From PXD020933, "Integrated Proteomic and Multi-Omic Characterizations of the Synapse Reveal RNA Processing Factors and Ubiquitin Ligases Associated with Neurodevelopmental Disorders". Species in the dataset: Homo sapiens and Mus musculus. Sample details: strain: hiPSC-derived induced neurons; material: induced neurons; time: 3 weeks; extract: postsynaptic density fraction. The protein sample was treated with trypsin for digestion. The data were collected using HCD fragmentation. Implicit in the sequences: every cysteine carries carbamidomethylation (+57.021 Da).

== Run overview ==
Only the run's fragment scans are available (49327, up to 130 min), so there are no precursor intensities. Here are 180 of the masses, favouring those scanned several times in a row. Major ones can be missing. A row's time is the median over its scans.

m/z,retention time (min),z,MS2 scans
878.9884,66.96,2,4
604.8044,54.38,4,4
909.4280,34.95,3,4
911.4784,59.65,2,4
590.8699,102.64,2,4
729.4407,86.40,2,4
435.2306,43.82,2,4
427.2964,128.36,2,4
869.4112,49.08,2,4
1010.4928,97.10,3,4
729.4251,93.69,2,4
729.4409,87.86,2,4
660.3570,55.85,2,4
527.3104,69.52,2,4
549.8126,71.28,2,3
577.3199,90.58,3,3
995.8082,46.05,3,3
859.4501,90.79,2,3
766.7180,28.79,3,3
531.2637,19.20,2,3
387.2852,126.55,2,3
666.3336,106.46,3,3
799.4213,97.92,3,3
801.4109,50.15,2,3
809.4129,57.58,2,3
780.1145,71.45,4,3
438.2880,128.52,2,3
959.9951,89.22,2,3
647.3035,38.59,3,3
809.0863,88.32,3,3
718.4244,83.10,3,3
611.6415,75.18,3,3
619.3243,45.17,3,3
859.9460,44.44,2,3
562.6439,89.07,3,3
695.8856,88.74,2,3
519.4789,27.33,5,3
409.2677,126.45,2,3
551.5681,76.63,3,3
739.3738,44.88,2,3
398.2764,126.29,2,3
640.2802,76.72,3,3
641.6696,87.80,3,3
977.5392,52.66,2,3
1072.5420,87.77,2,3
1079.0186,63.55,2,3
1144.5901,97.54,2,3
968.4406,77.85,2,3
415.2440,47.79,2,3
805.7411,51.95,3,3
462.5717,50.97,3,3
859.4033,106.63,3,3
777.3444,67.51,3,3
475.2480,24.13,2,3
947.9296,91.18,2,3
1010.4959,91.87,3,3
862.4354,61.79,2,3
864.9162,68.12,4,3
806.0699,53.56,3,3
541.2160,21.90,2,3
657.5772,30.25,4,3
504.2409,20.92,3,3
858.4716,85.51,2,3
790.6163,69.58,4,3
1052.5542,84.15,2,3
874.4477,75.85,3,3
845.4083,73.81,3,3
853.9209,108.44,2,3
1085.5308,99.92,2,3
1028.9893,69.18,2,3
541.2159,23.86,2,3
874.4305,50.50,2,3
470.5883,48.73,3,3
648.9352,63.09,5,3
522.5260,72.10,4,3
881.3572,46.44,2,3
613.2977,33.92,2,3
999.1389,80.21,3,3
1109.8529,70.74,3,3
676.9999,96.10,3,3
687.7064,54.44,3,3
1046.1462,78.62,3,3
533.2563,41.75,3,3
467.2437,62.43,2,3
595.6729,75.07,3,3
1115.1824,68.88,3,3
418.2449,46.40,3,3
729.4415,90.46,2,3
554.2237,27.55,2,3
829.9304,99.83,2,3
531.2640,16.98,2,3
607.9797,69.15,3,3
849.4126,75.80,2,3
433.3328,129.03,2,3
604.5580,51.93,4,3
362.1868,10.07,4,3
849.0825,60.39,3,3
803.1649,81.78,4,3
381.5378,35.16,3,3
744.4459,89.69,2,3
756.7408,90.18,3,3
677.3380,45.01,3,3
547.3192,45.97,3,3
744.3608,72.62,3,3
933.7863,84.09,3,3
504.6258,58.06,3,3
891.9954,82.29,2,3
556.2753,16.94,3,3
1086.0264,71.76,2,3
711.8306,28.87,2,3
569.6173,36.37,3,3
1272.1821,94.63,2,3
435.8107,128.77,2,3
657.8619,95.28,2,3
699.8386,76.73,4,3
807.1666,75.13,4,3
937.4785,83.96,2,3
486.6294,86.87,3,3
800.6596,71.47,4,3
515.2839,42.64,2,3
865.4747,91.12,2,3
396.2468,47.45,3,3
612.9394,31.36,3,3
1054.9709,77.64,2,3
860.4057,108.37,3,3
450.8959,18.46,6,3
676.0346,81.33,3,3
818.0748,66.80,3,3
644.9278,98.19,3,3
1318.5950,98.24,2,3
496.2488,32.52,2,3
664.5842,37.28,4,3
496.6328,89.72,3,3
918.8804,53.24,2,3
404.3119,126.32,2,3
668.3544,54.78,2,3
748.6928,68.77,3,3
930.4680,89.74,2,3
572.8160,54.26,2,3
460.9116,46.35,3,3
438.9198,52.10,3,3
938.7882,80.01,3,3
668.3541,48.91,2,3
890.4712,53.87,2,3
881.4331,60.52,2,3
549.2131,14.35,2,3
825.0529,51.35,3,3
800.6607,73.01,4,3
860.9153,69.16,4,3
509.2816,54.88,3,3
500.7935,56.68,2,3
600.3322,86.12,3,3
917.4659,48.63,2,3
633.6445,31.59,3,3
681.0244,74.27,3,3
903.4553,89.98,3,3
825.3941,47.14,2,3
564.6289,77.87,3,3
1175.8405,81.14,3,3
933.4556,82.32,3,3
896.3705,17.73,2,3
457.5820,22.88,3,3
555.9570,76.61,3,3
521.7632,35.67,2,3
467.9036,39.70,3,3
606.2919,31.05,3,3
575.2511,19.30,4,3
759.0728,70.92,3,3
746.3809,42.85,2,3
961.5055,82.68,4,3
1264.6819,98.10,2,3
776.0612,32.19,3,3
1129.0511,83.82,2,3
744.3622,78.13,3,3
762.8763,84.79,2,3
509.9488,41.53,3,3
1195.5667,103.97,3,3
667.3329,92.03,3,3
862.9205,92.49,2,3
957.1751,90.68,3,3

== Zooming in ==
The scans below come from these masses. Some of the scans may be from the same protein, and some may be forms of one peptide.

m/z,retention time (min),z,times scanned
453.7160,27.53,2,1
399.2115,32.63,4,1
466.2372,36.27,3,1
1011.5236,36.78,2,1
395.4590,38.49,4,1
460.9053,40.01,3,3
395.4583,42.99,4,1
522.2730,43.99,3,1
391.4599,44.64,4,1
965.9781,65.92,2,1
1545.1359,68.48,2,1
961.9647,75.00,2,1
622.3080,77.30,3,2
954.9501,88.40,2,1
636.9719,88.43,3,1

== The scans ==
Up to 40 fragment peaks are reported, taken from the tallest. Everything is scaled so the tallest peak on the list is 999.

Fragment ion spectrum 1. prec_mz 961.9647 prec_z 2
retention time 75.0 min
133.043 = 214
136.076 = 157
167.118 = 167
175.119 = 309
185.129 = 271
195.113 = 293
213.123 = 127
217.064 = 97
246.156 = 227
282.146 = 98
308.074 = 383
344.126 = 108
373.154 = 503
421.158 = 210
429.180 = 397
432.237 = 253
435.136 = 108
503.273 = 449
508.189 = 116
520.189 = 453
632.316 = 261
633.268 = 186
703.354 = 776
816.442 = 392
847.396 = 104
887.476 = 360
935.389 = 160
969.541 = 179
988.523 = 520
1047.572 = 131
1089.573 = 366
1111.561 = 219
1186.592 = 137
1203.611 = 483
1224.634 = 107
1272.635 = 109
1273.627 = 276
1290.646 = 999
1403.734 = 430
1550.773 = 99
Sequence: [+42.0106]-AVCM[+15.9949]LSNTTAIAEAWAR
Probability correct: 0.85
Peaks accounted for: 175.119 -> y1, 246.156 -> y2, 432.237 -> y3, 503.273 -> y4, 632.316 -> y5, 703.354 -> y6, 816.442 -> y7, 887.476 -> y8, 988.523 -> y9, 1089.573 -> y10, 1203.611 -> y11, 1290.646 -> y12, 1403.734 -> y13, 1550.773 -> y14, 213.123 -> b2, 373.154 -> b3, 520.189 -> b4, 633.268 -> b5, 935.389 -> b8, 1186.592 -> y11-NH3, 1272.635 -> y12-H2O, 1273.627 -> y12-NH3, 847.396 -> y15-NH3^2, 195.113 -> b2-H2O, 185.129 -> a2, 308.074 -> int. CM[+15.9949], 421.158 -> int. CM[+15.9949]L, 508.189 -> int. CM[+15.9949]LS, 133.043 -> immonium C(cam)

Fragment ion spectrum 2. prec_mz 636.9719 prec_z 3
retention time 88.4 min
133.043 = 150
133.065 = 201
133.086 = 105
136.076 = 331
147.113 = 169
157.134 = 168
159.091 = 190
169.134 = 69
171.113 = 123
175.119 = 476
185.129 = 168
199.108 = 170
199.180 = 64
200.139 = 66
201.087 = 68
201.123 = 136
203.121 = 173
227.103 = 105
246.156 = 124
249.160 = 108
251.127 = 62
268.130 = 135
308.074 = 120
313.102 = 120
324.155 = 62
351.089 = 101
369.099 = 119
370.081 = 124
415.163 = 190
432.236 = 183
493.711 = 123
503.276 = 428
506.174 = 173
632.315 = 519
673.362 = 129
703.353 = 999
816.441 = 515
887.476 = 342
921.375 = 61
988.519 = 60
Compared with scan 1, this peptide measures about 14.02 Da lighter. Recurring here: scan 1's y2, y3, y4, y5, y6, y7, y8 and y9. Shifted by that mass: that scan's b2 to 199.108, b4 to 506.174, b8 to 921.375.
Sequence: [+27.9949]-AVCM[+15.9949]LSNTTAIAEAWAR
Probability correct: 0.80
Peaks accounted for: 175.119 -> y1, 246.156 -> y2, 432.236 -> y3, 503.276 -> y4, 632.315 -> y5, 703.353 -> y6, 816.441 -> y7, 887.476 -> y8, 988.519 -> y9, 199.108 -> b2, 506.174 -> b4, 921.375 -> b8, 171.113 -> a2, 157.134 -> int. AI-CO, 185.129 -> int. AI, 201.087 -> int. AE, 201.123 -> int. LS, 308.074 -> int. CM[+15.9949], 133.043 -> immonium C(cam), 159.091 -> immonium W

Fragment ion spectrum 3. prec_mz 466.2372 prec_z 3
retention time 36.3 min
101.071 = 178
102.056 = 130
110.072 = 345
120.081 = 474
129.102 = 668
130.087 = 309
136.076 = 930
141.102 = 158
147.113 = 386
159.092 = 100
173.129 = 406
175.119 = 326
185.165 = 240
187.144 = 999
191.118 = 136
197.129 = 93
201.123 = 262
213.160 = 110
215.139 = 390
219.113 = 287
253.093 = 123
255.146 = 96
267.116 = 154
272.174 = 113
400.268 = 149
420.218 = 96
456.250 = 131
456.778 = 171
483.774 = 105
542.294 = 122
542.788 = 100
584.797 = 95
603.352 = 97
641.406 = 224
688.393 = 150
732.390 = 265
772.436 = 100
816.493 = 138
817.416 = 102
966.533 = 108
Sequence: LDHKFDLM[+15.9949]YAK
Probability correct: 0.60
Peaks accounted for: 147.113 -> y1, 584.797 -> y9^2, 129.102 -> y1-H2O, 130.087 -> y1-NH3, 201.123 -> a2, 110.072 -> immonium H, 120.081 -> immonium F, 136.076 -> immonium Y

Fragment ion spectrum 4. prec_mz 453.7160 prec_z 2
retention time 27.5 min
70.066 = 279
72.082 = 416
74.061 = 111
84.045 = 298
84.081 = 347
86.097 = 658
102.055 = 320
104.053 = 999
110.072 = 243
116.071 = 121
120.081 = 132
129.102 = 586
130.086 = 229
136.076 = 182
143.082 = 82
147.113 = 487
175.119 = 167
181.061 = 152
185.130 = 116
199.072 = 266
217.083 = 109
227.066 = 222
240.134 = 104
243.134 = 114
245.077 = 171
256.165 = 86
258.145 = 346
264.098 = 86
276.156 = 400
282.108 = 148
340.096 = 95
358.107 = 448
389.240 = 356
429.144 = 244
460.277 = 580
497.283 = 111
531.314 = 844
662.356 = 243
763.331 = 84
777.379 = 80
Sequence: EDMAALEK
Probability correct: 0.99
Peaks accounted for: 147.113 -> y1, 276.156 -> y2, 389.240 -> y3, 460.277 -> y4, 531.314 -> y5, 662.356 -> y6, 777.379 -> y7, 245.077 -> b2, 129.102 -> y1-H2O, 130.086 -> y1-NH3, 258.145 -> y2-H2O, 227.066 -> b2-H2O, 358.107 -> b3-H2O, 429.144 -> b4-H2O, 102.055 -> a1, 217.083 -> a2, 143.082 -> int. AA, 185.130 -> int. AL, 243.134 -> int. LE, 256.165 -> int. AAL, 84.045 -> immonium E-H2O, 84.081 -> immonium K-NH3, 86.097 -> immonium L/I, 104.053 -> immonium M

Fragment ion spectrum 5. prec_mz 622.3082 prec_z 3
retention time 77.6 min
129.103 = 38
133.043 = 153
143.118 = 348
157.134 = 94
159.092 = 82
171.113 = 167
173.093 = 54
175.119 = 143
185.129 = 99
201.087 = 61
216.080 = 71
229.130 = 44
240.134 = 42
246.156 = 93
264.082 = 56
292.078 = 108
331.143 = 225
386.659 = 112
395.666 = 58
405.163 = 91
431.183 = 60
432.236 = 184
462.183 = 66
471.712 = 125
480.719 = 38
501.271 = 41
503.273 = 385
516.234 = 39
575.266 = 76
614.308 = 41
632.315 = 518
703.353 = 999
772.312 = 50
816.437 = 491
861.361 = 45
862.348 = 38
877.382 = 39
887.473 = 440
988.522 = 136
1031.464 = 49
Against scan 1, the neutral mass is about 58.01 Da lighter. The peaks in common include that scan's y2, y3, y4, y5, y6, y7, y8 and y9. Shifted by that mass: scan 1's b4 to 462.183, b5 to 575.266.
Sequence: AVCMLSNTTAIAEAWAR
Probability correct: 0.99
Peaks accounted for: 175.119 -> y1, 246.156 -> y2, 432.236 -> y3, 503.273 -> y4, 632.315 -> y5, 703.353 -> y6, 816.437 -> y7, 887.473 -> y8, 988.522 -> y9, 171.113 -> b2, 331.143 -> b3, 462.183 -> b4, 575.266 -> b5, 229.130 -> y2-NH3, 614.308 -> y5-H2O, 1031.464 -> b10-H2O, 143.118 -> a2, 157.134 -> int. AI-CO, 173.093 -> int. TA, 185.129 -> int. AI, 201.087 -> int. AE, 264.082 -> int. CM-CO, 292.078 -> int. CM, 405.163 -> int. CML, 133.043 -> immonium C(cam), 159.092 -> immonium W

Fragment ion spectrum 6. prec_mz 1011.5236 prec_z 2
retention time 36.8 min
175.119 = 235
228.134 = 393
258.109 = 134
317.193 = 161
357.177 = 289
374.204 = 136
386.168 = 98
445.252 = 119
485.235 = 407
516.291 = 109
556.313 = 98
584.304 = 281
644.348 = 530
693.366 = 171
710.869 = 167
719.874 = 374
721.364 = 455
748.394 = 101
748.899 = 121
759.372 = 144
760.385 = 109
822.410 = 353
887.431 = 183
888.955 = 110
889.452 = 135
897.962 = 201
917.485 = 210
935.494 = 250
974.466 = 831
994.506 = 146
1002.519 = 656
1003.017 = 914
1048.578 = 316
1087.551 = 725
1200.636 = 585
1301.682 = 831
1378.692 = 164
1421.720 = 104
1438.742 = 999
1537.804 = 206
Sequence: VQEQVHTLLSQDQAQAAR
Probability correct: 0.99
Peaks accounted for: 175.119 -> y1, 317.193 -> y3, 445.252 -> y4, 516.291 -> y5, 644.348 -> y6, 759.372 -> y7, 887.431 -> y8, 974.466 -> y9, 1087.551 -> y10, 1200.636 -> y11, 1301.682 -> y12, 1438.742 -> y13, 719.874 -> y13^2, 1537.804 -> y14, 897.962 -> y16^2, 228.134 -> b2, 357.177 -> b3, 485.235 -> b4, 584.304 -> b5, 721.364 -> b6, 822.410 -> b7, 935.494 -> b8, 1048.578 -> b9, 1378.692 -> b12, 888.955 -> b16^2, 1421.720 -> y13-NH3, 710.869 -> y13-H2O^2, 889.452 -> y16-NH3^2, 917.485 -> b8-H2O, 556.313 -> a5, 693.366 -> a6, 1002.519 -> parent-H2O^2, 1003.017 -> parent-NH3^2, 258.109 -> int. QE, 386.168 -> int. QEQ

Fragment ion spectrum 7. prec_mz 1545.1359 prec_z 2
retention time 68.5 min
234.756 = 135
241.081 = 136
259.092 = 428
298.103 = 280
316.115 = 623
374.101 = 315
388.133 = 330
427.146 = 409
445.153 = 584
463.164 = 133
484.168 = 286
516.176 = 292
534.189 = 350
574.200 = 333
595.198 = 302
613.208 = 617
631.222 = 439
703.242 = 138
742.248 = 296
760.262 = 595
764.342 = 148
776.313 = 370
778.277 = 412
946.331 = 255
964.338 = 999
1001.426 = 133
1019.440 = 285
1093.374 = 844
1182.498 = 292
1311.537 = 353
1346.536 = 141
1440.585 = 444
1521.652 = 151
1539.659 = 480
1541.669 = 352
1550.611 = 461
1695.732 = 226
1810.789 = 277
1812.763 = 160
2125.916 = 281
Sequence: EDM[+15.9949]AALEKDYEEVGVDSVEGEGEEEGEE
Probability correct: 0.90
Peaks accounted for: 463.164 -> y4, 778.277 -> y7, 964.338 -> y9, 1093.374 -> y10, 1550.611 -> y15, 534.189 -> b5, 776.313 -> b7, 1019.440 -> b9, 1182.498 -> b10, 1311.537 -> b11, 1440.585 -> b12, 1539.659 -> b13, 1695.732 -> b15, 1810.789 -> b16, 2125.916 -> b19, 259.092 -> y2-H2O, 316.115 -> y3-H2O, 445.153 -> y4-H2O, 574.200 -> y5-H2O, 703.242 -> y6-H2O, 760.262 -> y7-H2O, 946.331 -> y9-H2O, 374.101 -> b3-H2O, 516.176 -> b5-H2O, 1001.426 -> b9-H2O, 1521.652 -> b13-H2O, 388.133 -> int. EEE

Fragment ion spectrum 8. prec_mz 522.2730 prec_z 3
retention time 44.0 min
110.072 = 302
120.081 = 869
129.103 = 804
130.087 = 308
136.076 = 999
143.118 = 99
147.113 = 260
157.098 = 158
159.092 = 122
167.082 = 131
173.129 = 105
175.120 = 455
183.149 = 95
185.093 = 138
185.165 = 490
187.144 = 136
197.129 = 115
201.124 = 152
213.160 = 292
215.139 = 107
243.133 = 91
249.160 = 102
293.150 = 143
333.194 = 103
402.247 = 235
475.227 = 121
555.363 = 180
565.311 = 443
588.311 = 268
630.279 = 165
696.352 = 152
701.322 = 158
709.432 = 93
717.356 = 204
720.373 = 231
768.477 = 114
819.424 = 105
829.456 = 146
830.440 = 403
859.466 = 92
Sequence: LDHKFDLMYAK[+27.9949]R
Probability correct: 0.40
Peaks accounted for: 175.120 -> y1, 402.247 -> y3, 565.311 -> y4, 696.352 -> y5, 717.356 -> y11-H2O^2, 201.124 -> a2, 110.072 -> immonium H, 120.081 -> immonium F, 136.076 -> immonium Y

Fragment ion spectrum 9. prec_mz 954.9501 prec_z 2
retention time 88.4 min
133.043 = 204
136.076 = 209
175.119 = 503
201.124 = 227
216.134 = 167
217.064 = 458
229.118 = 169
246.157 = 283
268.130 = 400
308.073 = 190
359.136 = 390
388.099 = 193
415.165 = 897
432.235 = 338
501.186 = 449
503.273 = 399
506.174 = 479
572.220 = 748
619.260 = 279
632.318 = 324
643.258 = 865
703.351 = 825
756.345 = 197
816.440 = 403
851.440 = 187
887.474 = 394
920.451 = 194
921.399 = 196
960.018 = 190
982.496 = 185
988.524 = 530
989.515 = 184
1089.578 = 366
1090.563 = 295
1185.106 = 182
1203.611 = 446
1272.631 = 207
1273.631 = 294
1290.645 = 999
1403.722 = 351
Compared with scan 1, this peptide measures about 14.03 Da lighter. Recurring here: scan 1's y6, y7, y8, y9, y10, y11, y12 and y13.
Sequence: [+27.9949]-AVCM[+15.9949]LSNTTAIAEAWAR
Probability correct: 0.85
Peaks accounted for: 175.119 -> y1, 246.157 -> y2, 432.235 -> y3, 503.273 -> y4, 632.318 -> y5, 703.351 -> y6, 816.440 -> y7, 887.474 -> y8, 988.524 -> y9, 1089.578 -> y10, 1203.611 -> y11, 1290.645 -> y12, 1403.722 -> y13, 359.136 -> b3, 506.174 -> b4, 619.260 -> b5, 1272.631 -> y12-H2O, 1273.631 -> y12-NH3, 201.124 -> int. LS, 308.073 -> int. CM[+15.9949], 133.043 -> immonium C(cam)

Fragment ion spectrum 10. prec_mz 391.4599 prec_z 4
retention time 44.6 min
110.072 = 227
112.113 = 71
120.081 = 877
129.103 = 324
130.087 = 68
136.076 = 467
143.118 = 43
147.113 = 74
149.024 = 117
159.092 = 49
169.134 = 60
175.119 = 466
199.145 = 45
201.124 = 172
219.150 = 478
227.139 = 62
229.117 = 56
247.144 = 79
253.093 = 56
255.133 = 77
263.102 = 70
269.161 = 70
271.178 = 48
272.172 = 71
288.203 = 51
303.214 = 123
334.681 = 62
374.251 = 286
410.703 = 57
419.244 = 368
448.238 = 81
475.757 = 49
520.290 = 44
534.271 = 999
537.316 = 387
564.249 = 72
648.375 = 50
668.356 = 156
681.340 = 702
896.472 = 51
Sequence: [+26.0157]-LDHKFDLMYAKR
Probability correct: 0.75
Peaks accounted for: 175.119 -> y1, 303.214 -> y2, 374.251 -> y3, 537.316 -> y4, 269.161 -> y4^2, 668.356 -> y5, 334.681 -> y5^2, 896.472 -> y7, 255.133 -> b2, 520.290 -> b4, 448.238 -> b7^2, 112.113 -> a1, 227.139 -> a2, 201.124 -> int. DL-CO, 229.117 -> int. DL, 253.093 -> int. DH, 263.102 -> int. FD, 110.072 -> immonium H, 120.081 -> immonium F, 136.076 -> immonium Y

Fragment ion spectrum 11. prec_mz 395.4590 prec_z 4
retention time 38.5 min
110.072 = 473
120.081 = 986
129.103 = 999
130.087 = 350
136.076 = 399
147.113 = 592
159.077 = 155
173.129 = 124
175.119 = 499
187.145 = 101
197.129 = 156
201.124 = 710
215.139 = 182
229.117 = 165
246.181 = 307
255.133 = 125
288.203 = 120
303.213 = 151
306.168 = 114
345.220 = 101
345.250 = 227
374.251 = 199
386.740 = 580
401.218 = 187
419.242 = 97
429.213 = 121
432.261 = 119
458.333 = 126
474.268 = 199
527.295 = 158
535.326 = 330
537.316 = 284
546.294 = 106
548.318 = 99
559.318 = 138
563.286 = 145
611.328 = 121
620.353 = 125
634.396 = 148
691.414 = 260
Sequence: [+26.0157]-LDHKFDLM[+15.9949]YAKR
Probability correct: 0.30
Peaks accounted for: 175.119 -> y1, 303.213 -> y2, 374.251 -> y3, 537.316 -> y4, 255.133 -> b2, 620.353 -> y5-CH4SO, 110.072 -> immonium H, 120.081 -> immonium F, 136.076 -> immonium Y

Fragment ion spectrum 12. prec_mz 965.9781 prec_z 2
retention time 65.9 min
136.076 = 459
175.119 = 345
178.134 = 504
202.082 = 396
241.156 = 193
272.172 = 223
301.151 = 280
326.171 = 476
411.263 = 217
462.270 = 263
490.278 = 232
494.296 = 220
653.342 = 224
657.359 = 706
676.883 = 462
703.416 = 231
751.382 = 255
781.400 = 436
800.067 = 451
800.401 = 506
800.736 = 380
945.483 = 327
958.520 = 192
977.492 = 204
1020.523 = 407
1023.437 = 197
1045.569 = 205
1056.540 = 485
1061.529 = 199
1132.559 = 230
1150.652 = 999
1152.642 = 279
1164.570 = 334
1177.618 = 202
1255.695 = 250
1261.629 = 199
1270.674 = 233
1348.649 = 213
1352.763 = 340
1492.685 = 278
Sequence: [+26.0157]-LEGLGSSEADQDGLASTVR
Probability correct: 0.40
Peaks accounted for: 175.119 -> y1, 462.270 -> y4, 703.416 -> y7, 1061.529 -> y10, 1132.559 -> y11, 1348.649 -> y13, 1492.685 -> y15, 326.171 -> b3, 241.156 -> a2

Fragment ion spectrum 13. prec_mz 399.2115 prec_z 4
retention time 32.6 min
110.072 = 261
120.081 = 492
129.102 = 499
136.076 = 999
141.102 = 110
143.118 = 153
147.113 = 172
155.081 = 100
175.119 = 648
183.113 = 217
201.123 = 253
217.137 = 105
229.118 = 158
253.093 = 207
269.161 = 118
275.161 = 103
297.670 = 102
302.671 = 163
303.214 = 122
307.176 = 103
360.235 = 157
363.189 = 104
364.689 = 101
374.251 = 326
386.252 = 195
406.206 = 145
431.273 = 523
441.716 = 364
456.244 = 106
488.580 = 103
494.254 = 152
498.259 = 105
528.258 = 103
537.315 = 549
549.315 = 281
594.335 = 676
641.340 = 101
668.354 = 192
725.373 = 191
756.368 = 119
Sequence: no reliable match

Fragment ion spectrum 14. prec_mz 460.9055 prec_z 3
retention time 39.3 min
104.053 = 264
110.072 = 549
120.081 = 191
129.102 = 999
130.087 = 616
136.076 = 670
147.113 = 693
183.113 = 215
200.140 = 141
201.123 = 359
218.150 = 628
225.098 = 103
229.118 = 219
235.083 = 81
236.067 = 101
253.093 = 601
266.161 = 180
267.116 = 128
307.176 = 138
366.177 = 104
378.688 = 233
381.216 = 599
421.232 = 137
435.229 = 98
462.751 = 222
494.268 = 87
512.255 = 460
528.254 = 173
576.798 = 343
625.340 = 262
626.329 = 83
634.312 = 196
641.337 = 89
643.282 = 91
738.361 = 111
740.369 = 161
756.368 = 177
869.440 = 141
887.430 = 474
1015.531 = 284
Sequence: LDHKFDLMYAK
Probability correct: 0.99
Peaks accounted for: 147.113 -> y1, 218.150 -> y2, 381.216 -> y3, 512.255 -> y4, 625.340 -> y5, 740.369 -> y6, 887.430 -> y7, 1015.531 -> y8, 576.798 -> y9^2, 634.312 -> y10^2, 229.118 -> b2, 366.177 -> b3, 494.268 -> b4, 641.337 -> b5, 756.368 -> b6, 378.688 -> b6^2, 435.229 -> b7^2, 129.102 -> y1-H2O, 130.087 -> y1-NH3, 200.140 -> y2-H2O, 738.361 -> b6-H2O, 201.123 -> a2, 225.098 -> int. DH-CO, 253.093 -> int. DH, 266.161 -> int. HK, 528.254 -> int. DHKF, 104.053 -> immonium M, 110.072 -> immonium H, 120.081 -> immonium F, 136.076 -> immonium Y

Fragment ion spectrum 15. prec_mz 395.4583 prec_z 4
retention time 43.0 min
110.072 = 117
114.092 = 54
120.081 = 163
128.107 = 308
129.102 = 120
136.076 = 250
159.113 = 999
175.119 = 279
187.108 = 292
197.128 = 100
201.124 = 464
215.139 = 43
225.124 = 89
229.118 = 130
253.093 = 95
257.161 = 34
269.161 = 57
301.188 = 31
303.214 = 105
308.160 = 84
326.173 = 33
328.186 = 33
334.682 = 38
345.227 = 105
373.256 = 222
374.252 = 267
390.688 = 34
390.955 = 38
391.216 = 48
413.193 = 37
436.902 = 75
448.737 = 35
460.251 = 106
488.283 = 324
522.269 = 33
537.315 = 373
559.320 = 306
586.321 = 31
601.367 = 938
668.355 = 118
Sequence: [+42.0106]-LDHKFDLMYAKR
Probability correct: 0.70
Peaks accounted for: 175.119 -> y1, 303.214 -> y2, 374.252 -> y3, 537.315 -> y4, 269.161 -> y4^2, 668.355 -> y5, 334.682 -> y5^2, 448.737 -> y7^2, 522.269 -> y8^2, 586.321 -> y9^2, 436.902 -> y10^3, 390.688 -> b6-H2O^2, 128.107 -> a1, 390.955 -> parent-H2O^4, 110.072 -> immonium H, 120.081 -> immonium F, 136.076 -> immonium Y

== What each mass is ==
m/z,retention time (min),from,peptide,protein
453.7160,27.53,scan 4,EDMAALEK,TUBA1A (or a close relative)
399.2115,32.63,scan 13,unknown,-
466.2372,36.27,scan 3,LDHKFDLM[+15.9949]YAK (uncertain),"TUBA1A (or a close relative), if the peptide is right"
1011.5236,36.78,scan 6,VQEQVHTLLSQDQAQAAR,CKAP4
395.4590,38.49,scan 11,[+26.0157]-LDHKFDLM[+15.9949]YAKR (only a guess),"TUBA1A (or a close relative), if the peptide is right"
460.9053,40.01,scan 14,LDHKFDLMYAK,TUBA1A (or a close relative)
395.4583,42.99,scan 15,[+42.0106]-LDHKFDLMYAKR (uncertain),"TUBA1A (or a close relative), if the peptide is right"
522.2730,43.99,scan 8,LDHKFDLMYAK[+27.9949]R (only a guess),"TUBA1A (or a close relative), if the peptide is right"
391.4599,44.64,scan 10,[+26.0157]-LDHKFDLMYAKR (uncertain),"TUBA1A (or a close relative), if the peptide is right"
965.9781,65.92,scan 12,[+26.0157]-LEGLGSSEADQDGLASTVR (only a guess),"CKAP4, if the peptide is right"
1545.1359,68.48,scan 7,EDM[+15.9949]AALEKDYEEVGVDSVEGEGEEEGEE,TUBA1A (or a close relative)
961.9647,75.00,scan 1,[+42.0106]-AVCM[+15.9949]LSNTTAIAEAWAR,TUBA1A (or a close relative)
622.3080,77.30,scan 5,AVCMLSNTTAIAEAWAR,TUBA1A (or a close relative)
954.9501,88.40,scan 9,[+27.9949]-AVCM[+15.9949]LSNTTAIAEAWAR,TUBA1A (or a close relative)
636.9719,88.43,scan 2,[+27.9949]-AVCM[+15.9949]LSNTTAIAEAWAR (uncertain),"TUBA1A (or a close relative), if the peptide is right"

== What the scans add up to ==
- Scans 1, 4, 5, 7, 9 and 14: 4 peptides of Tubulin alpha-1A chain (TUBA1A, Q71U36). These scans cover residues 374-401 and 423-450 of its 451 residues. Each could also come from a close relative. Scans 2, 3, 8, 10, 11 and 15 may belong here too.